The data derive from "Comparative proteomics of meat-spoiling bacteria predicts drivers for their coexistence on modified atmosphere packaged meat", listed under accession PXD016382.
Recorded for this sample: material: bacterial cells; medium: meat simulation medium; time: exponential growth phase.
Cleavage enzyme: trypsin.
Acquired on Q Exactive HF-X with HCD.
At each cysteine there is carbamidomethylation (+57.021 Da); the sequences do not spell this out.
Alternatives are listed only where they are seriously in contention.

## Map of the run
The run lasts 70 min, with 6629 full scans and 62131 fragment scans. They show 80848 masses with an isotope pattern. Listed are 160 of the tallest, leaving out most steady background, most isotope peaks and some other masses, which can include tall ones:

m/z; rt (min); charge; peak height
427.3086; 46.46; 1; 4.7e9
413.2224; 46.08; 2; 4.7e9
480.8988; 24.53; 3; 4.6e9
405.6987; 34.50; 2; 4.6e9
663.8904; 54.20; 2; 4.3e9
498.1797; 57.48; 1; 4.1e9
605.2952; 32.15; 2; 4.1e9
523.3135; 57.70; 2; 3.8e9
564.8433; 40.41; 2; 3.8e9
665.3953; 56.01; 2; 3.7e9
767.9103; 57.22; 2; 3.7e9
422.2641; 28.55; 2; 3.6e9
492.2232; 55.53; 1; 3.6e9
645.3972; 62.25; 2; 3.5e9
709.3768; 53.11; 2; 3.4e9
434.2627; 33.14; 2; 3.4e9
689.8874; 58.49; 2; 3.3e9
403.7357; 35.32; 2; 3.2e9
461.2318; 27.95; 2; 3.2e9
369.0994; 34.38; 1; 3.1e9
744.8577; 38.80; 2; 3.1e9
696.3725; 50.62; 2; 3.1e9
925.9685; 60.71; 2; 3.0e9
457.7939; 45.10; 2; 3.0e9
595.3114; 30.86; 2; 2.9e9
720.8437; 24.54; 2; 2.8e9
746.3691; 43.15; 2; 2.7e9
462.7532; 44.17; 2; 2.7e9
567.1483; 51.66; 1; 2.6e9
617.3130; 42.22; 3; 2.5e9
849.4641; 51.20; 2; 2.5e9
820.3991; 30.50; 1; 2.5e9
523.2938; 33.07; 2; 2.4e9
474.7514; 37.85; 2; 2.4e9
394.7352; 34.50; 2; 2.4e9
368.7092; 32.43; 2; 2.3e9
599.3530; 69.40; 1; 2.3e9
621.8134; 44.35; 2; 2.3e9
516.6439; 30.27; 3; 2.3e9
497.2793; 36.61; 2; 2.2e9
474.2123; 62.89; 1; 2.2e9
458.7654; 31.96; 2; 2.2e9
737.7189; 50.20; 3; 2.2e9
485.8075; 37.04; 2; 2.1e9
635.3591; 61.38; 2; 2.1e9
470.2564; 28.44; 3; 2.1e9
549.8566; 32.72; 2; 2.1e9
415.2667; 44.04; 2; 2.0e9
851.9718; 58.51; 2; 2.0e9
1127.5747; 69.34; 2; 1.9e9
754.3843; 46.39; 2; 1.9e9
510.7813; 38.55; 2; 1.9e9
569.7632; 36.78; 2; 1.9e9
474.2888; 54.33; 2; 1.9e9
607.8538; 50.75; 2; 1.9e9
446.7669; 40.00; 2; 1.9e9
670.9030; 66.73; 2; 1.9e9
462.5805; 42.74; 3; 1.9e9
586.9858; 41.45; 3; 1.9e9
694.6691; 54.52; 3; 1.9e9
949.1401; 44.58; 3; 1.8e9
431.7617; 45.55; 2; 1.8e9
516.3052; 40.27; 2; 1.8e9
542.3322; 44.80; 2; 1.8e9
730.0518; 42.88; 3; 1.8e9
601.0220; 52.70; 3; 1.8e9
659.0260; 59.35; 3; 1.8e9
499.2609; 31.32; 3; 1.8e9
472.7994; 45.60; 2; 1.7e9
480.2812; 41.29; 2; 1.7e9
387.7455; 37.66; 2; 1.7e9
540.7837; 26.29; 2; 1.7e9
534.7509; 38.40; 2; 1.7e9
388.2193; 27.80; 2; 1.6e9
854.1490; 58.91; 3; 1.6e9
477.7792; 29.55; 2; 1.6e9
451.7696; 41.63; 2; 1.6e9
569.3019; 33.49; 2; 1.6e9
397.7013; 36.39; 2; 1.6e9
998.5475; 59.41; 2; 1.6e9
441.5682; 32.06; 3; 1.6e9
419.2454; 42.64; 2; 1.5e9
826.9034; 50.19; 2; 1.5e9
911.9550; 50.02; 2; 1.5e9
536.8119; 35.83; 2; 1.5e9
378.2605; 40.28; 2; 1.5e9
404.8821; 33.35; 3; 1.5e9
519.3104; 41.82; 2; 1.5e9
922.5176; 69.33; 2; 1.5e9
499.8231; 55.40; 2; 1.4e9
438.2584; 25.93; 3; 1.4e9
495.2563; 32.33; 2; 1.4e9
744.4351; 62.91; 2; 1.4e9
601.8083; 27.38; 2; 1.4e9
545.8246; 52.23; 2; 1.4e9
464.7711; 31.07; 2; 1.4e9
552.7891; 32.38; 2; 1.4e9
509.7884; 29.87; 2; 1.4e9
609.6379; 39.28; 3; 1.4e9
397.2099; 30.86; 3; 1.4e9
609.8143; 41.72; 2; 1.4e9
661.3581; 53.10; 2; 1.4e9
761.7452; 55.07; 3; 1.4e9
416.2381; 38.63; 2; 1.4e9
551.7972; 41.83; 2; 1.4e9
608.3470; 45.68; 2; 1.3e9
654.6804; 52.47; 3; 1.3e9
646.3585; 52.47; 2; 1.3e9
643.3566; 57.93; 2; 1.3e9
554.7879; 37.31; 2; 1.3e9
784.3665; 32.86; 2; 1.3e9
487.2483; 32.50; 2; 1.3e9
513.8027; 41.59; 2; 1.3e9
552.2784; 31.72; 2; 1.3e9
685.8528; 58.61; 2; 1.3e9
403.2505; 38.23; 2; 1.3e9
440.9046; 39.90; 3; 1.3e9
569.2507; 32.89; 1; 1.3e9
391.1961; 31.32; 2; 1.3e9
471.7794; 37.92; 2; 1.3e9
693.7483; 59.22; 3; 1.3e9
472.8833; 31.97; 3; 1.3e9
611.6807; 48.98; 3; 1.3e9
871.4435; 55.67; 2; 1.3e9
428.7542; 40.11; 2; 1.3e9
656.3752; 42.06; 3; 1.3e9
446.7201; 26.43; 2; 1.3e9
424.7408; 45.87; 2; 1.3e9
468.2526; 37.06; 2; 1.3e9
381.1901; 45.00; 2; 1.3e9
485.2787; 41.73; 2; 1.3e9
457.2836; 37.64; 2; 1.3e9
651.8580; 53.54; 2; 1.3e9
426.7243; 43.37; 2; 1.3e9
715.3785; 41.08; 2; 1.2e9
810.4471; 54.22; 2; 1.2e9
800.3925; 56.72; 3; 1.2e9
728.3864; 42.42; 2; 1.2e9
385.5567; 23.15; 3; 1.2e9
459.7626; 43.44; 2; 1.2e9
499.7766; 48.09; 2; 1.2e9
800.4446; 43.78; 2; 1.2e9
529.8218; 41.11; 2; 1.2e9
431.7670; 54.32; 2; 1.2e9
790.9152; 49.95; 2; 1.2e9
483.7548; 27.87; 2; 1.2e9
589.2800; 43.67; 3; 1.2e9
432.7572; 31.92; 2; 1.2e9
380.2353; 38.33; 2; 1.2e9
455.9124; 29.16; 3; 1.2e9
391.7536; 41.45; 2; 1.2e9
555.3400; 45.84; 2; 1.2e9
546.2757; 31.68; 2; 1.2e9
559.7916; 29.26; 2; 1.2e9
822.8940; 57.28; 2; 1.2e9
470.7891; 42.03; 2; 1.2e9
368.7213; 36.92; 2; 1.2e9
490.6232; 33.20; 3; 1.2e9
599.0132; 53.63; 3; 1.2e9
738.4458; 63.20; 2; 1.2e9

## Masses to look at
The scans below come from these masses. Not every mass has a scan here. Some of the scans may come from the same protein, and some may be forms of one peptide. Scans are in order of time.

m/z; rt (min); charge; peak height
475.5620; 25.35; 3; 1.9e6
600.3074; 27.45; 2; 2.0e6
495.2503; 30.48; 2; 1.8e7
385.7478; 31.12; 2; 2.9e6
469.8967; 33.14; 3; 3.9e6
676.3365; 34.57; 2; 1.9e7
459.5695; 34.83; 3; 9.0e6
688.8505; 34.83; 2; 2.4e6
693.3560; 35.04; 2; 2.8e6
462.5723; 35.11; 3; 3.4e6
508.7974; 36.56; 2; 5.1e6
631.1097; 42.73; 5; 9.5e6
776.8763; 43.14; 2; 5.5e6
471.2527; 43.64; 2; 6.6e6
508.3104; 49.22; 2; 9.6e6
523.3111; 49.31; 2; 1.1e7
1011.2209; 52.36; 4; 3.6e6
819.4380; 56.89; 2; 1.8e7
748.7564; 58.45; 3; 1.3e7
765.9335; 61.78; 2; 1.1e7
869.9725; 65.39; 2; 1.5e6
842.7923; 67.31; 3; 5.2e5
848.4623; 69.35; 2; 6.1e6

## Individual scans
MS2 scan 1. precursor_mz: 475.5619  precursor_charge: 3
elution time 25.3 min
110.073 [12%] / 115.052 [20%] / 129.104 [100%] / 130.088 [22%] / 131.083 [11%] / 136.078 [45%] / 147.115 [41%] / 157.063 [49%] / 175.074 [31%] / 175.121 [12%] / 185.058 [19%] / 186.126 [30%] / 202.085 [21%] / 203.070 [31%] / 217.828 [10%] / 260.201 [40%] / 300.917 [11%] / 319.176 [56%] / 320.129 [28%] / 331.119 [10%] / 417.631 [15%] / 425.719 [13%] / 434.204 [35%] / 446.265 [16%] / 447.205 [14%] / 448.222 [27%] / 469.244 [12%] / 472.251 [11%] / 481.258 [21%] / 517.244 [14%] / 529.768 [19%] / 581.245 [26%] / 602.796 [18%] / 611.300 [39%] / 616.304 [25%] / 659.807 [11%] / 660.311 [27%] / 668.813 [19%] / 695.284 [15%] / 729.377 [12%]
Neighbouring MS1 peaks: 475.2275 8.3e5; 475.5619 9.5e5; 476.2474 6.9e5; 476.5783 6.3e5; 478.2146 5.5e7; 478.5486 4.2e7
Peptide call: SDGKVEINM(+15.99)DGSR at M+1
Reliability: very high, 99%
Source protein: ABC-F family ATP-binding cassette domain-containing protein (RAK27_17765, A0AAW9KBI4)
Labelled peaks: 319.176 is y3, 611.300 is y11^2+, 434.204 is y4, 175.074 is a2, 203.070 is b2, 660.311 is y12-NH3^2+, 581.245 is y5, 616.304 is b6, 185.058 is b2-H2O, 668.813 is y12^2+, 602.796 is y11-NH3^2+, 695.284 is y6, 517.244 is y5-CH4SO, 175.121 is y1, 469.244 is b5-H2O, 729.377 is b7, 659.807 is y12-H2O^2+

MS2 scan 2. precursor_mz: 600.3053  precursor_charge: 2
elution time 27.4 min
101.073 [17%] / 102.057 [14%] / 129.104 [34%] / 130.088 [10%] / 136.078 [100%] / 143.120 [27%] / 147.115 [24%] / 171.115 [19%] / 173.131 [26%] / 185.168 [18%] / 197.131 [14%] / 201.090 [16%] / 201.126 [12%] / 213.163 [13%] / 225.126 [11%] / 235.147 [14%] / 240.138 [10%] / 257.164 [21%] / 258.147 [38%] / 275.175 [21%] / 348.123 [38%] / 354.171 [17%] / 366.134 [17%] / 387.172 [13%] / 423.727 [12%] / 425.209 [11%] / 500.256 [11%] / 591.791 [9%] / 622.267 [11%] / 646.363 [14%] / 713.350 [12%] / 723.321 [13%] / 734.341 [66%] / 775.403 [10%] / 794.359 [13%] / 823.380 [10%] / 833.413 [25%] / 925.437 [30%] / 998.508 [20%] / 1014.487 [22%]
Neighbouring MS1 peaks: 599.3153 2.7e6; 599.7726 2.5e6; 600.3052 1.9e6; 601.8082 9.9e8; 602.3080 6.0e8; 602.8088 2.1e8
Peptide call: (-17.03)-QLEAEKQDQK
Reliability: very high, 99%
Source protein: ABC-F family ATP-binding cassette domain-containing protein (RAK27_17765, A0AAW9KBI4)
Labelled peaks: 258.147 is y2-NH3, 129.104 is y1-H2O, 925.437 is b8, 147.115 is y1, 275.175 is y2, 257.164 is y2-H2O, 354.171 is b3, 101.073 is imm(Q), 197.131 is a2, 646.363 is y5, 102.057 is imm(E), 423.727 is y7^2+, 225.126 is b2, 500.256 is y4-H2O, 425.209 is b4, 775.403 is y6, 130.088 is y1-NH3, 591.791 is parent-NH3^2+

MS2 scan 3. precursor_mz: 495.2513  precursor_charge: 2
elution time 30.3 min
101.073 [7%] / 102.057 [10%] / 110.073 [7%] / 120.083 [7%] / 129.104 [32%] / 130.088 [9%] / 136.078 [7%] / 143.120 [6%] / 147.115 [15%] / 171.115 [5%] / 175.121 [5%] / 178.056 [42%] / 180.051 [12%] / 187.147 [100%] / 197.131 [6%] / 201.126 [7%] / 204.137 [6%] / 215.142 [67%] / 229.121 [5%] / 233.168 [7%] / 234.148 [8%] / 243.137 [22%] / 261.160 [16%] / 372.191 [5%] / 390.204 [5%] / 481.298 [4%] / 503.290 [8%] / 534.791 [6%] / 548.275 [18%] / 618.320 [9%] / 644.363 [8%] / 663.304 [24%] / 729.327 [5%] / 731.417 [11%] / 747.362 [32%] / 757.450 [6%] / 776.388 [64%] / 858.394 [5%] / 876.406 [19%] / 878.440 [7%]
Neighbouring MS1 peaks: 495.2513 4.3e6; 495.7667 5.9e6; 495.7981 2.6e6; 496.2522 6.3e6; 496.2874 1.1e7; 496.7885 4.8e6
Peptide call: LEEDLENK
Reliability: very high, 99%
Source protein: ABC-F family ATP-binding cassette domain-containing protein (RAK27_17765, A0AAW9KBI4)
Labelled peaks: 215.142 is a2, 747.362 is y6, 129.104 is y1-H2O, 243.137 is b2, 876.406 is y7, 261.160 is y2, 147.115 is y1, 102.057 is imm(E), 130.088 is y1-NH3, 618.320 is y5, 503.290 is y4, 390.204 is y3, 372.191 is y3-H2O, 858.394 is y7-H2O

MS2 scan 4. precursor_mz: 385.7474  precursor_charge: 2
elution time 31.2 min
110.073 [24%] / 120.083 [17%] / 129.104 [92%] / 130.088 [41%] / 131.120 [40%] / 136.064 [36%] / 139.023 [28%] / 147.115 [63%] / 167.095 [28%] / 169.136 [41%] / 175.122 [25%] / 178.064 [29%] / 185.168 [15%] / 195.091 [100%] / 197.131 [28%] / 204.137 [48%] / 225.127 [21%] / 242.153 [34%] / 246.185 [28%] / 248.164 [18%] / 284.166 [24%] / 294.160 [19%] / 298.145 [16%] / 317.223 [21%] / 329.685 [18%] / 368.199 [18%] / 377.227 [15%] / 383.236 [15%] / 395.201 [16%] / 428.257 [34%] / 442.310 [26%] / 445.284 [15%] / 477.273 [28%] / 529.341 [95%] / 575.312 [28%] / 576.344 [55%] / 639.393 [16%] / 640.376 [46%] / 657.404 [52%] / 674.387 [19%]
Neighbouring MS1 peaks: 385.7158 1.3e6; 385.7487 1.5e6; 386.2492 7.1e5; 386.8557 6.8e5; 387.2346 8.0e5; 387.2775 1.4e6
Peptide call: IQSPVVK
Reliability: very high, 99%
Source protein: LysR family transcriptional regulator (RAK27_17315, A0AAW9JV67)
Labelled peaks: 529.341 is y5, 129.104 is y1-H2O, 147.115 is y1, 657.404 is y6, 640.376 is y6-NH3, 130.088 is y1-NH3, 242.153 is b2, 246.185 is y2, 442.310 is y4, 284.166 is int SPV, 225.127 is b2-NH3, 639.393 is y6-H2O, 383.236 is int SPVV

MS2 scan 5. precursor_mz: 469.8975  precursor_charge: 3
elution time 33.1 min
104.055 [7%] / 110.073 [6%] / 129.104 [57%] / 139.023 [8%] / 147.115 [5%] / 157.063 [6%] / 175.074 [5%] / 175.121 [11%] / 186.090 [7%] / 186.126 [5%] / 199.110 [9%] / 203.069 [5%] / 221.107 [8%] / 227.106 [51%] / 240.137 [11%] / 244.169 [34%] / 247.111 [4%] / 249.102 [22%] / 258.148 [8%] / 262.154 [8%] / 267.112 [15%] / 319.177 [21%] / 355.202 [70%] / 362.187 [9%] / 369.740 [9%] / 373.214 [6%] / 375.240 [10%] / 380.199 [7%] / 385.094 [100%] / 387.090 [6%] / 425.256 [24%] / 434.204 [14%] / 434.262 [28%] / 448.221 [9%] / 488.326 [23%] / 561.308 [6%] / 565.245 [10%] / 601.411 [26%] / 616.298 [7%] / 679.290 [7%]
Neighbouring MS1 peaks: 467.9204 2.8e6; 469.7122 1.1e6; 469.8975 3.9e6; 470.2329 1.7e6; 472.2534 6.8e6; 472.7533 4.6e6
Peptide call: SDGKVEINMDGSR
Reliability: high, 90%
Source protein: ABC-F family ATP-binding cassette domain-containing protein (RAK27_17765, A0AAW9KBI4)
Labelled peaks: 319.177 is y3, 434.204 is y4, 175.121 is y1, 565.245 is y5, 262.154 is y2, 679.290 is y6, 616.298 is b6, 104.055 is imm(M), 203.069 is b2, 175.074 is a2

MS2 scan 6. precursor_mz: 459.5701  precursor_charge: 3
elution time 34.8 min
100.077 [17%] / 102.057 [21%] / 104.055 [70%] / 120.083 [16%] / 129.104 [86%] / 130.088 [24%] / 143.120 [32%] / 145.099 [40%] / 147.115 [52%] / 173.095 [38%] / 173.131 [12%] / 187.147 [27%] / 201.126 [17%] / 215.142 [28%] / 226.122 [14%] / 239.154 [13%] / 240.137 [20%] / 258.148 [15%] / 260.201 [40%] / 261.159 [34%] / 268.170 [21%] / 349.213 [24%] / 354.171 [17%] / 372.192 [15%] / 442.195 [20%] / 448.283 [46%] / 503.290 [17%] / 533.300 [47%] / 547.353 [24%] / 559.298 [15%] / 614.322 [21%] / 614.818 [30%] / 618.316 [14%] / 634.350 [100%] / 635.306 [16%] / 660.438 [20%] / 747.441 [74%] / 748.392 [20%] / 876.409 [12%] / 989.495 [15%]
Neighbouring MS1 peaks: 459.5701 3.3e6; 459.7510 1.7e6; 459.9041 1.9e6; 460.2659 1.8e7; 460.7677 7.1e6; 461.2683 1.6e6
Against scan 3, the neutral mass is about 387.20 Da heavier. Recurring here: scan 3's y1, y2, y4, y5 and y7.
Peptide call: MQKLEEDLENK
Reliability: very high, 99%
Source protein: ABC-F family ATP-binding cassette domain-containing protein (RAK27_17765, A0AAW9KBI4)
Labelled peaks: 129.104 is y1-H2O, 104.055 is imm(M), 147.115 is y1, 261.159 is y2, 614.818 is y10-NH3^2+, 130.088 is y1-NH3, 614.322 is y10-H2O^2+, 102.057 is imm(E), 503.290 is y4, 559.298 is y9^2+, 989.495 is y8, 372.192 is y3-H2O, 618.316 is y5, 876.409 is y7
Looks chimeric with: EELVVTTK/2 at m/z 459.77, with 349.213 is y3, 448.283 is y4, 547.353 is y5, 660.438 is y6

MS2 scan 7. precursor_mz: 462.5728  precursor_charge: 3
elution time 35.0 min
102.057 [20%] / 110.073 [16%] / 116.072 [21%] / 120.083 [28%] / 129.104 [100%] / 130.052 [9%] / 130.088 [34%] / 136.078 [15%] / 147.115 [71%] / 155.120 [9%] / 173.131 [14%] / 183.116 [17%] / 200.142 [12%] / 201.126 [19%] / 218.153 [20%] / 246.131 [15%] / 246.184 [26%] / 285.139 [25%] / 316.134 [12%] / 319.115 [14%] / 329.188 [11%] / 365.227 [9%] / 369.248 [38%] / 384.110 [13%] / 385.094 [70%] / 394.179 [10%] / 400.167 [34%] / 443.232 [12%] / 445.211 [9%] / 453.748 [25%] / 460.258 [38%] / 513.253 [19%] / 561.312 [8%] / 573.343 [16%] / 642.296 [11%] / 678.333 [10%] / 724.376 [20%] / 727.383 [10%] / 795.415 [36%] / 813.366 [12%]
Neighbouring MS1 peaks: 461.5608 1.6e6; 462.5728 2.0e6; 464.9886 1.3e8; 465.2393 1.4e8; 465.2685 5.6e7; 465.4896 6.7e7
Peptide call: FHDLEGNLNQAK
Reliability: very high, 99%
Source protein: a variant or close relative of ABC-F family ATP-binding cassette domain-containing protein (RAK27_17765, A0AAW9KBI4)
Labelled peaks: 129.104 is y1-H2O, 147.115 is y1, 460.258 is y4, 400.167 is b3, 130.088 is y1-NH3, 120.083 is imm(F), 285.139 is b2, 102.057 is imm(E), 218.153 is y2, 513.253 is b4, 201.126 is y2-NH3, 573.343 is y5, 110.073 is imm(H), 200.142 is y2-H2O, 813.366 is b7, 443.232 is y4-NH3, 329.188 is y3-NH3, 642.296 is b5, 727.383 is y7-NH3

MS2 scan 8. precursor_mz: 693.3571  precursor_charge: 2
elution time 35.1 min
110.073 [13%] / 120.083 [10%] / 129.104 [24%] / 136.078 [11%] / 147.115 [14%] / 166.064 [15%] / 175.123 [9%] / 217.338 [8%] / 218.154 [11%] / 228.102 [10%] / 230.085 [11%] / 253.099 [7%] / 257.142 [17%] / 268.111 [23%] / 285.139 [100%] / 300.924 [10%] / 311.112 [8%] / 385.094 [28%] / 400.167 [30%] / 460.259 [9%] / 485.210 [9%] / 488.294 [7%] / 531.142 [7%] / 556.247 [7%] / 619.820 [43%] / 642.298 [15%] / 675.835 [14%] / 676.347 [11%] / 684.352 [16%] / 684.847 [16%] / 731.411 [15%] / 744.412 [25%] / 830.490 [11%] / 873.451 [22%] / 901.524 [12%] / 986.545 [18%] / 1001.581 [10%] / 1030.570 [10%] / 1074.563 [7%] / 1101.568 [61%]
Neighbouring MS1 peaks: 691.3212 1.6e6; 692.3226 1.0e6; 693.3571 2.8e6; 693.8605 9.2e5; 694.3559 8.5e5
The same neutral mass as scan 7, at another charge and at about the same time. Shared peaks include scan 7's b2, b3, b5, y1, y2 and y4.
Peptide call: FHDLEGNLNQAK
Reliability: very high, 99%
Source protein: a variant or close relative of ABC-F family ATP-binding cassette domain-containing protein (RAK27_17765, A0AAW9KBI4)
Labelled peaks: 285.139 is b2, 1101.568 is y10, 619.820 is y11^2+, 400.167 is b3, 744.412 is y7, 129.104 is y1-H2O, 873.451 is y8, 986.545 is y9, 257.142 is a2, 684.847 is parent-NH3^2+, 684.352 is parent-H2O^2+, 642.298 is b5, 147.115 is y1, 110.073 is imm(H), 218.154 is y2, 120.083 is imm(F), 460.259 is y4, 253.099 is int HD

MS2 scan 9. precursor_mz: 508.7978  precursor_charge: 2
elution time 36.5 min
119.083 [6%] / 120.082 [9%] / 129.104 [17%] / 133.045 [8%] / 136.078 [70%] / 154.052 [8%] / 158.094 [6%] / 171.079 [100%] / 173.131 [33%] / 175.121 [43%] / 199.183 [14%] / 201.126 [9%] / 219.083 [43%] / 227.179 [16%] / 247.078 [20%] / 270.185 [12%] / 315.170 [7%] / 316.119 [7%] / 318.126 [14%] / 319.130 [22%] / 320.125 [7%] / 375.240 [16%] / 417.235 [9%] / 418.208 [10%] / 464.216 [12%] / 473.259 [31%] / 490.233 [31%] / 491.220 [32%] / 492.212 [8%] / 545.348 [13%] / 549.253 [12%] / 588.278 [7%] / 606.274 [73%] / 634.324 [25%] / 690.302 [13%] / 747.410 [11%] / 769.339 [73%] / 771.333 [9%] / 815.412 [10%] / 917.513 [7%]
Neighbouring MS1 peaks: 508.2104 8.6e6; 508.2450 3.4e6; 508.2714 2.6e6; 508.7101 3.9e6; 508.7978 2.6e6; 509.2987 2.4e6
Peptide call: VGLIGTNGTGK
Reliability: high, 90%
Source protein: ABC-F family ATP-binding cassette domain-containing protein (RAK27_17765, A0AAW9KBI4)
Labelled peaks: 634.324 is y7, 129.104 is a2, 270.185 is b3, 747.410 is y8, 917.513 is y10

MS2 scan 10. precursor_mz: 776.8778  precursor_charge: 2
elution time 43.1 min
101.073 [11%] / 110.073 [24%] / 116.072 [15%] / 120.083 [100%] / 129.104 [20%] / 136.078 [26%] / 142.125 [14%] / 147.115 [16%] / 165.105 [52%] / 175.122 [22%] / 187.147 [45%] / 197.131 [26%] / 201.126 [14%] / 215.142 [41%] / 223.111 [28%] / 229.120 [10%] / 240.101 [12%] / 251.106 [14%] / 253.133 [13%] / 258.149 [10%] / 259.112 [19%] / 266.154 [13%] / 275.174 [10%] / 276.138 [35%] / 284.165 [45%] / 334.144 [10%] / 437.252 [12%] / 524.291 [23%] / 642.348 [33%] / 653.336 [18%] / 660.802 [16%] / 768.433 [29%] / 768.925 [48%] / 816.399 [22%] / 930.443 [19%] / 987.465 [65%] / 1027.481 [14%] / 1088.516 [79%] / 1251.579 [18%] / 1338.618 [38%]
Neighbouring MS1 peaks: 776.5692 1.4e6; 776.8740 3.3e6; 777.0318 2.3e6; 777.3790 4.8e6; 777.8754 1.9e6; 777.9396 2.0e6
Peptide call: LTSYTGNYESYVR
Reliability: very high, 99%
Source protein: ABC-F family ATP-binding cassette domain-containing protein (RAK27_17765, A0AAW9KBI4)
Labelled peaks: 1088.516 is y9, 987.465 is y8, 284.165 is b3-H2O, 187.147 is a2, 215.142 is b2, 1338.618 is y11, 223.111 is int SY-CO, 197.131 is b2-H2O, 136.078 is imm(Y), 524.291 is y4, 175.122 is y1, 816.399 is y6, 930.443 is y7, 1251.579 is y10, 653.336 is y5, 660.802 is y11-H2O^2+, 251.106 is int SY, 437.252 is y3

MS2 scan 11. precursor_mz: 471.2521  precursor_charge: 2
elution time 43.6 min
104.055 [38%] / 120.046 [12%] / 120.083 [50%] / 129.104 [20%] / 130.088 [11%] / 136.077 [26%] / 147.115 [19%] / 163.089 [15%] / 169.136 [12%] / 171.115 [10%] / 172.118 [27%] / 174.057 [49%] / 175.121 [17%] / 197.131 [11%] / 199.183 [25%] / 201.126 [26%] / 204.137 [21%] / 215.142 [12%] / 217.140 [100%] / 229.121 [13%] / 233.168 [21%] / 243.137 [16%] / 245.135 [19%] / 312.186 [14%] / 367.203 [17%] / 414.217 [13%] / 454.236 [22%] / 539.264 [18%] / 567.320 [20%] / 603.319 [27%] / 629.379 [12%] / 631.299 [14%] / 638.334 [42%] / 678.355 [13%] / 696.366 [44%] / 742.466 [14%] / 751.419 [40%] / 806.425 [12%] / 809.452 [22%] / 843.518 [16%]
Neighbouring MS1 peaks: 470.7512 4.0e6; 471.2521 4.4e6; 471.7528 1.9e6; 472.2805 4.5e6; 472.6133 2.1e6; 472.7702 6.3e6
Peptide call: MLELSYGK at M+1
Reliability: very high, 99%
Source protein: ABC-F family ATP-binding cassette domain-containing protein (RAK27_17765, A0AAW9KBI4)
Labelled peaks: 217.140 is a2, 696.366 is y6, 104.055 is imm(M), 136.077 is imm(Y), 809.452 is y7, 454.236 is y4, 204.137 is y2, 567.320 is y5, 129.104 is y1-H2O, 245.135 is b2, 147.115 is y1, 367.203 is y3, 678.355 is y6-H2O, 130.088 is y1-NH3

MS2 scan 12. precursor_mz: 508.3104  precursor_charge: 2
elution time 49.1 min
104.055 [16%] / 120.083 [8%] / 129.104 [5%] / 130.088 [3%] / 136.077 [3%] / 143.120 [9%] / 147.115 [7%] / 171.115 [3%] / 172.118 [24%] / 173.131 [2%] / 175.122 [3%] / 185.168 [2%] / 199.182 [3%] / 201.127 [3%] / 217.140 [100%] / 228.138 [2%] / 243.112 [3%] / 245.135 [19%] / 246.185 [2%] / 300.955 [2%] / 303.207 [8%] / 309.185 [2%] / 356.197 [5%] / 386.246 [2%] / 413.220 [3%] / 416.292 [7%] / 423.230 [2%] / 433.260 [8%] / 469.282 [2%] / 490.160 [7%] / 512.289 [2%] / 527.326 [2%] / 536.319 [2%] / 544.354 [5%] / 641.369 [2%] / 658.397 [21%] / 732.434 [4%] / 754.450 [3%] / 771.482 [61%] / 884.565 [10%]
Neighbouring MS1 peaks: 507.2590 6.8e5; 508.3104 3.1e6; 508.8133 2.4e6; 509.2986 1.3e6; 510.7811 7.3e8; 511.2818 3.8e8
Peptide call: MILNQLGVK
Reliability: very high, 99%
Source protein: ABC-F family ATP-binding cassette domain-containing protein (RAK27_17765, A0AAW9KBI4)
Labelled peaks: 217.140 is a2, 771.482 is y7, 658.397 is y6, 245.135 is b2, 104.055 is imm(M), 884.565 is y8, 143.120 is int LG-CO, 303.207 is y3, 147.115 is y1, 416.292 is y4, 356.197 is int LNQ, 129.104 is y1-H2O, 544.354 is y5, 130.088 is y1-NH3, 171.115 is int LG, 413.220 is int NQLG, 243.112 is int NQ, 754.450 is y7-NH3, 469.282 is int ILNQ, 641.369 is y6-NH3, 246.185 is y2, 527.326 is y5-NH3, 386.246 is y7^2+, 228.138 is int LN

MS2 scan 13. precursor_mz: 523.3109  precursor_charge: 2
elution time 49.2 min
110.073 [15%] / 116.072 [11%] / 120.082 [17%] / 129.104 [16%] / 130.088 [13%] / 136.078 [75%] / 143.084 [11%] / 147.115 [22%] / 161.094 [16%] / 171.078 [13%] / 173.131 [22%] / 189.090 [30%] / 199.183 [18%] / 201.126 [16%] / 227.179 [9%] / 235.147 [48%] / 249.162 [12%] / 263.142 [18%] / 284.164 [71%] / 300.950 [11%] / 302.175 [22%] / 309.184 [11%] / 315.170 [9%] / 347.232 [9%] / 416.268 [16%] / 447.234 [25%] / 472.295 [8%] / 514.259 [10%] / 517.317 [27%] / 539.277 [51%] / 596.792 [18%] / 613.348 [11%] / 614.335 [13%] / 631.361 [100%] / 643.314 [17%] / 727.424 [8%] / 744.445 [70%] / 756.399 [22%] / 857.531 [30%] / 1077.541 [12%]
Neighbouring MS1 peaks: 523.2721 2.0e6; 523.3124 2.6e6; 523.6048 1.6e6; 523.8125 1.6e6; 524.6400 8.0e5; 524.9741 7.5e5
Peptide call: STLLNTLAGR
Reliability: very high, 99%
Source protein: ABC-F family ATP-binding cassette domain-containing protein (RAK27_17765, A0AAW9KBI4)
Labelled peaks: 631.361 is y6, 284.164 is b3-H2O, 744.445 is y7, 189.090 is b2, 857.531 is y8, 517.317 is y5, 302.175 is b3, 199.183 is int LL-CO, 416.268 is y4, 161.094 is a2, 614.335 is y6-NH3, 171.078 is b2-H2O, 613.348 is y6-H2O, 227.179 is int LL, 727.424 is y7-NH3

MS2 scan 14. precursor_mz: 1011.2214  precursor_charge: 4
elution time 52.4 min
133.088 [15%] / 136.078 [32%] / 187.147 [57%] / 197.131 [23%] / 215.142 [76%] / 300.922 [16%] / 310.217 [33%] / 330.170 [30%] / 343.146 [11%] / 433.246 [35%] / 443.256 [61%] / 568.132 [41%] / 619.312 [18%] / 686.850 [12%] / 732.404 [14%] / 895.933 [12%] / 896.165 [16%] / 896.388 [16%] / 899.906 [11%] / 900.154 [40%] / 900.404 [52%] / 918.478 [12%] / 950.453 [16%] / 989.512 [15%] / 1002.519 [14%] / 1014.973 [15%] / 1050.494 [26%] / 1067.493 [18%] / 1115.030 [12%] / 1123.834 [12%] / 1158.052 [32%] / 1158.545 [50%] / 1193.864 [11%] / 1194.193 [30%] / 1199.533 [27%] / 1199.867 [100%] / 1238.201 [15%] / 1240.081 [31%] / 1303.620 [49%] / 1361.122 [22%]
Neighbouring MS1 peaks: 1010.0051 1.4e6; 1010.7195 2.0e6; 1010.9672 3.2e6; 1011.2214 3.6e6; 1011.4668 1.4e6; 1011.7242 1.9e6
Peptide call: LTLDPMNENYQNQYSQ(+0.98)AEQEMNRHDAWIADTNAK at M+2
Reliability: very low, 35%
Other possibilities: LTLDPMNENYQNQYSQAEQEMNRHDAWIADTNAK at M+3 (very low, 30%); LTLDPMNENYQN(+0.98)QYSQAEQEMNRHDAWIADTNAK at M+2 (very low, 20%)
The extra dalton could be deamidation or an isotope peak.
Source protein: ABC-F family ATP-binding cassette domain-containing protein (RAK27_17765, A0AAW9KBI4), if the peptide is right
Labelled peaks, taking the likeliest candidate: 1199.867 is y30^3+, 215.142 is b2, 443.256 is b4, 187.147 is a2, 433.246 is y4, 310.217 is b3-H2O, 136.078 is imm(Y), 330.170 is int TLD, 1050.494 is y18^2+, 197.131 is b2-H2O, 1361.122 is y23^2+, 619.312 is y6, 950.453 is y16^2+, 1238.201 is y31^3+, 1014.973 is y17^2+, 989.512 is y9, 732.404 is y7, 1123.834 is y28^3+, 918.478 is y8, 343.146 is int PMN

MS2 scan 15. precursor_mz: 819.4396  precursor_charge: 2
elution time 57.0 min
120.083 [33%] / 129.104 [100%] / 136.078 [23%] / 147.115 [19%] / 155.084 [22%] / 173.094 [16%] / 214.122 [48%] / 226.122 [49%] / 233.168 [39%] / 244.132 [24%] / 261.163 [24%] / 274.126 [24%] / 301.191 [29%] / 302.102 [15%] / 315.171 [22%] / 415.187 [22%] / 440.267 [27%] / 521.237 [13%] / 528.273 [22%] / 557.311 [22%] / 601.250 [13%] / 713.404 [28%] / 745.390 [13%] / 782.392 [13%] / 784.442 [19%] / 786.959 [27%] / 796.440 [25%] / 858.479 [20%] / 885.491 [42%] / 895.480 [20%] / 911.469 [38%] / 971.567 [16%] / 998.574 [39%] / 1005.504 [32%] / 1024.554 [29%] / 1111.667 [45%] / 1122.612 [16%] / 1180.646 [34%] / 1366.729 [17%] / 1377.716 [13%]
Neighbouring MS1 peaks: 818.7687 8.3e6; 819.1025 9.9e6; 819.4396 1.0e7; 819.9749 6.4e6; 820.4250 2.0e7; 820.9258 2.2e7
Peptide call: FILDSGEMIVGETVK
Reliability: low, 60%
Source protein: ABC-F family ATP-binding cassette domain-containing protein (RAK27_17765, A0AAW9KBI4), if the peptide is right
Labelled peaks: 233.168 is a2, 120.083 is imm(F), 261.163 is b2, 858.479 is y8-H2O, 147.115 is y1, 1377.716 is y13

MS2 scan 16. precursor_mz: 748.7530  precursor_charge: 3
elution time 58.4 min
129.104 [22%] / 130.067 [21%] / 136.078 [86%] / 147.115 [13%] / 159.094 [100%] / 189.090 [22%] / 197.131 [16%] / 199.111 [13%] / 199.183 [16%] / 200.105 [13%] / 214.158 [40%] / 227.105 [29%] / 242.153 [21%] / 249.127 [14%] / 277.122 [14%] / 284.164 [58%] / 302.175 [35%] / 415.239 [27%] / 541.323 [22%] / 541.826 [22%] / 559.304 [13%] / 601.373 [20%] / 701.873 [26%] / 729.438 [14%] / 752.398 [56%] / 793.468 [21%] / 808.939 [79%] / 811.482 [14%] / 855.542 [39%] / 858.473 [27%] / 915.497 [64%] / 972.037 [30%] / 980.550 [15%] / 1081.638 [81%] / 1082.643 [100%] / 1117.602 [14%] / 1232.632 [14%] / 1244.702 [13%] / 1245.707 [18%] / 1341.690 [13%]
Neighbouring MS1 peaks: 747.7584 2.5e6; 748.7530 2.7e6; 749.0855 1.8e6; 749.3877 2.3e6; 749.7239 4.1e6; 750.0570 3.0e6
Peptide call: TSLLNVLTGIDGAEKGDIQTAK
Reliability: high, 90%
Source protein: ABC-F family ATP-binding cassette domain-containing protein (RAK27_17765, A0AAW9KBI4)
Labelled peaks: 808.939 is y16^2+, 915.497 is y18^2+, 284.164 is b3-H2O, 752.398 is y15^2+, 302.175 is b3, 972.037 is y19^2+, 858.473 is y17^2+, 701.873 is y14^2+, 189.090 is b2, 129.104 is y1-H2O, 1117.602 is y11, 1232.632 is y12, 147.115 is y1, 559.304 is y11^2+
Looks chimeric with: QILSGIAQWYPEPEALIGKK/3 at m/z 747.76, with 242.153 is b2, 811.482 is b8, 855.542 is y8, 1081.638 is y10, 1244.702 is y11

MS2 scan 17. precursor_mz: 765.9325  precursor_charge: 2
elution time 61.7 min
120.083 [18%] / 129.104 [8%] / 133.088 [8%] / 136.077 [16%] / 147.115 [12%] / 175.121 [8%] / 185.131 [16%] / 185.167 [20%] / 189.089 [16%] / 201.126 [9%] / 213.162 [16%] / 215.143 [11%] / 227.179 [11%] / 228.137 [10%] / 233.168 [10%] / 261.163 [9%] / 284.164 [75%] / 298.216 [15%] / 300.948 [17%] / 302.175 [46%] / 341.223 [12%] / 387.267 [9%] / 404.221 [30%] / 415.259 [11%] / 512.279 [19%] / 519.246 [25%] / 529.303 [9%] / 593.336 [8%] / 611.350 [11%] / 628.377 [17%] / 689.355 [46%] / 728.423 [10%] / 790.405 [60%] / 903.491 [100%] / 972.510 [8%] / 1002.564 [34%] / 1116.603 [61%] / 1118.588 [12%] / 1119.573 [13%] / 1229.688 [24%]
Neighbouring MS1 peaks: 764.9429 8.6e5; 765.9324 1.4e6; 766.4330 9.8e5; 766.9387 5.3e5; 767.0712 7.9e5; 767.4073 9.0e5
Compared with scan 16, this peptide measures about 713.39 Da lighter. Recurring here: scan 16's b2, b3 and y1. Moved by the same mass: scan 16's y11 to 404.221 (y4 here), y12 to 519.246 (y5 here).
Peptide call: TSLLNVLTGIDGAEK
Reliability: very high, 99%
Source protein: ABC-F family ATP-binding cassette domain-containing protein (RAK27_17765, A0AAW9KBI4)
Labelled peaks: 903.491 is y9, 284.164 is b3-H2O, 1116.603 is y11, 790.405 is y8, 689.355 is y7, 302.175 is b3, 1002.564 is y10, 404.221 is y4, 519.246 is y5, 1229.688 is y12, 185.167 is int VL-CO, 512.279 is b5-NH3, 628.377 is b6, 213.162 is int VL, 189.089 is b2, 147.115 is y1, 341.223 is int LLN, 215.143 is int LT, 415.259 is b4, 611.350 is b6-NH3, 227.179 is int LL, 228.137 is int LN, 529.303 is b5, 387.267 is a4, 201.126 is int SL, 129.104 is y1-H2O

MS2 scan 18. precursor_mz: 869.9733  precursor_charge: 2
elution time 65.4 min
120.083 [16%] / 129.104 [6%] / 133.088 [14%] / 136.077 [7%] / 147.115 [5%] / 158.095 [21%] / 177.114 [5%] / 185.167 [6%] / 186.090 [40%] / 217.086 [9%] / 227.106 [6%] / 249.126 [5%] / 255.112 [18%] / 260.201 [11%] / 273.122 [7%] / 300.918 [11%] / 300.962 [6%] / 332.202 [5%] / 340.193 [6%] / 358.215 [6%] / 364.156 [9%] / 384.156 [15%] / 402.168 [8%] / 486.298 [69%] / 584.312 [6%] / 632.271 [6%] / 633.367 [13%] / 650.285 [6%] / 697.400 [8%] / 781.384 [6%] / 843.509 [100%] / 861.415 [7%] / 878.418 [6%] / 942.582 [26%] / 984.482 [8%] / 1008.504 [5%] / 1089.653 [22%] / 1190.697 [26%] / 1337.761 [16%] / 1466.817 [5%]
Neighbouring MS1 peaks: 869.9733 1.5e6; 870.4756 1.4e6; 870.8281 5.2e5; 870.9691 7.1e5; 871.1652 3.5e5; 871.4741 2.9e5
Peptide call: NASEFTFVPLFPEIK
Reliability: high, 90%
Source protein: LysR family transcriptional regulator (RAK27_17315, A0AAW9JV67)
Labelled peaks: 843.509 is y7, 486.298 is y4, 186.090 is b2, 1190.697 is y10, 942.582 is y8, 1089.653 is y9, 158.095 is a2, 255.112 is b3-H2O, 120.083 is imm(F), 1337.761 is y11, 384.156 is b4-H2O, 633.367 is y5, 260.201 is y2, 217.086 is int SE, 364.156 is int SEF, 402.168 is b4, 697.400 is int PLFPEI, 273.122 is b3, 358.215 is int PLF, 650.285 is b6, 584.312 is int PLFPE, 340.193 is int PEI, 878.418 is b8-H2O, 632.271 is b6-H2O, 227.106 is int PE, 129.104 is y1-H2O, 249.126 is int FT, 1466.817 is y12, 147.115 is y1

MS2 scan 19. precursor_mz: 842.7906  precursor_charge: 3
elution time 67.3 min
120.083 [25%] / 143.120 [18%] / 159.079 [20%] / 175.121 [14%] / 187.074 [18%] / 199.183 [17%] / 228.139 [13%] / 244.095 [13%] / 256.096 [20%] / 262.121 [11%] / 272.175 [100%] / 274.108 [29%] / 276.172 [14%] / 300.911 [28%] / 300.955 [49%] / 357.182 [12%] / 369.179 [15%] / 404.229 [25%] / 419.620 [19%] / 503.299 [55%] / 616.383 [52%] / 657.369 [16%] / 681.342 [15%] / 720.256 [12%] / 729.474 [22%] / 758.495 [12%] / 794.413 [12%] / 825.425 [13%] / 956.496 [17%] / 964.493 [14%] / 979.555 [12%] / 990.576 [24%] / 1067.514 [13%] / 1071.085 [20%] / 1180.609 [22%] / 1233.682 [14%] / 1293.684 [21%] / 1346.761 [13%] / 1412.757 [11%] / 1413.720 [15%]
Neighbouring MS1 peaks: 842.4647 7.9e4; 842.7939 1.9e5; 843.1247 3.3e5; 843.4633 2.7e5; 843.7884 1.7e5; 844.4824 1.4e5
Peptide call: DASLTLDDHVILNEFNLLVQTR
Reliability: very high, 99%
Source protein: ABC-F family ATP-binding cassette domain-containing protein (RAK27_17765, A0AAW9KBI4)
Labelled peaks: 503.299 is y4, 616.383 is y5, 274.108 is b3, 120.083 is imm(F), 404.229 is y3, 990.576 is y8, 1180.609 is b11, 729.474 is y6, 1293.684 is b12, 256.096 is b3-H2O, 159.079 is a2, 187.074 is b2, 369.179 is b4-H2O, 1233.682 is y10, 276.172 is y2, 175.121 is y1, 1067.514 is b10, 1346.761 is y11, 244.095 is int NE, 228.139 is int LN, 357.182 is int LNE, 262.121 is int FN

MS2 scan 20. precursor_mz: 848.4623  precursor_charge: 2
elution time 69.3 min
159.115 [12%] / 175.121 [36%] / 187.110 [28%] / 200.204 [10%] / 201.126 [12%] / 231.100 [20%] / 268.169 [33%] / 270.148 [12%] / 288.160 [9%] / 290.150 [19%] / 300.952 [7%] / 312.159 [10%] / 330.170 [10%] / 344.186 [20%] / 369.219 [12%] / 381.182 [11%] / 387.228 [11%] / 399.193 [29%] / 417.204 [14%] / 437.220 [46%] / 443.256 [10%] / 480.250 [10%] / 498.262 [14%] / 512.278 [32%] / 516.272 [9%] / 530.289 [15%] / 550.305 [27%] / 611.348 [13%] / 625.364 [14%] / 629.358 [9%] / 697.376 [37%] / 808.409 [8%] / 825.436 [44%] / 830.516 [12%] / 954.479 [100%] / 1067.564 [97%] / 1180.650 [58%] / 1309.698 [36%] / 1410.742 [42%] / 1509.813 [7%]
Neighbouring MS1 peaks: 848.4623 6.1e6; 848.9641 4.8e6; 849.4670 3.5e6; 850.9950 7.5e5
Peptide call: VSVTELLEQFLFDR
Reliability: very high, 99%
Source protein: ABC-F family ATP-binding cassette domain-containing protein (RAK27_17765, A0AAW9KBI4)
Labelled peaks: 954.479 is y7, 1067.564 is y8, 1180.650 is y9, 437.220 is y3, 825.436 is y6, 1410.742 is y11, 697.376 is y5, 1309.698 is y10, 175.121 is y1, 268.169 is b3-H2O, 187.110 is b2, 550.305 is y4, 344.186 is int TEL, 231.100 is int TE, 290.150 is y2, 498.262 is b5-H2O, 417.204 is int SVTE, 611.348 is b6-H2O, 201.126 is int VT, 159.115 is a2, 270.148 is int SVT-H2O, 369.219 is b4-H2O, 387.228 is b4, 330.170 is int VTE, 312.159 is int VTE-H2O, 443.256 is int VTEL, 516.272 is b5, 288.160 is int SVT, 629.358 is b6, 808.409 is y6-NH3, 1509.813 is y12

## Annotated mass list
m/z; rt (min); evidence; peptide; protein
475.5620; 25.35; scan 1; SDGKVEINM(+15.99)DGSR at M+1; ABC-F family ATP-binding cassette domain-containing protein (A0AAW9KBI4)
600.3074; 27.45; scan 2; (-17.03)-QLEAEKQDQK; ABC-F family ATP-binding cassette domain-containing protein (A0AAW9KBI4)
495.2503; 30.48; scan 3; LEEDLENK; ABC-F family ATP-binding cassette domain-containing protein (A0AAW9KBI4)
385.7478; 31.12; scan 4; IQSPVVK; LysR family transcriptional regulator (A0AAW9JV67)
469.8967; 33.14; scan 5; SDGKVEINMDGSR; ABC-F family ATP-binding cassette domain-containing protein (A0AAW9KBI4)
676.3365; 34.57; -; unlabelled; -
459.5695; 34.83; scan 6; MQKLEEDLENK; ABC-F family ATP-binding cassette domain-containing protein (A0AAW9KBI4)
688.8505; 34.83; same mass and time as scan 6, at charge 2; MQKLEEDLENK; ABC-F family ATP-binding cassette domain-containing protein (A0AAW9KBI4)
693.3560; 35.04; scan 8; FHDLEGNLNQAK; a variant or close relative of ABC-F family ATP-binding cassette domain-containing protein (A0AAW9KBI4)
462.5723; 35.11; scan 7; FHDLEGNLNQAK; a variant or close relative of ABC-F family ATP-binding cassette domain-containing protein (A0AAW9KBI4)
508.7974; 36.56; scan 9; VGLIGTNGTGK; ABC-F family ATP-binding cassette domain-containing protein (A0AAW9KBI4)
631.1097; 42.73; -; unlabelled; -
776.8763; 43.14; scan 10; LTSYTGNYESYVR; ABC-F family ATP-binding cassette domain-containing protein (A0AAW9KBI4)
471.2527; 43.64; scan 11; MLELSYGK at M+1; ABC-F family ATP-binding cassette domain-containing protein (A0AAW9KBI4)
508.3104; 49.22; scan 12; MILNQLGVK; ABC-F family ATP-binding cassette domain-containing protein (A0AAW9KBI4)
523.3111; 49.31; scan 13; STLLNTLAGR; ABC-F family ATP-binding cassette domain-containing protein (A0AAW9KBI4)
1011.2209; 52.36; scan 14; LTLDPMNENYQNQYSQ(+0.98)AEQEMNRHDAWIADTNAK at M+2 (only a guess); ABC-F family ATP-binding cassette domain-containing protein (A0AAW9KBI4), if the peptide is right
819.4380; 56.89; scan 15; FILDSGEMIVGETVK (uncertain); ABC-F family ATP-binding cassette domain-containing protein (A0AAW9KBI4), if the peptide is right
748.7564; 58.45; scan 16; TSLLNVLTGIDGAEKGDIQTAK; ABC-F family ATP-binding cassette domain-containing protein (A0AAW9KBI4)
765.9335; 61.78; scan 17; TSLLNVLTGIDGAEK; ABC-F family ATP-binding cassette domain-containing protein (A0AAW9KBI4)
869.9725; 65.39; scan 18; NASEFTFVPLFPEIK; LysR family transcriptional regulator (A0AAW9JV67)
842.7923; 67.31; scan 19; DASLTLDDHVILNEFNLLVQTR; ABC-F family ATP-binding cassette domain-containing protein (A0AAW9KBI4)
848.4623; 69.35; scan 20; VSVTELLEQFLFDR; ABC-F family ATP-binding cassette domain-containing protein (A0AAW9KBI4)

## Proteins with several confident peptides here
- Scans 1, 2, 3, 5, 6, 7, 8, 9, 10, 11, 12, 13, 16, 17, 19 and 20: 14 peptides of ABC-F family ATP-binding cassette domain-containing protein (RAK27_17765, A0AAW9KBI4) or of its close relatives. Scans 14 and 15 may belong here too.
- Scans 4 and 18: 2 peptides of LysR family transcriptional regulator (RAK27_17315, A0AAW9JV67). These scans cover residues 250-264 and 276-282 of its 294 residues.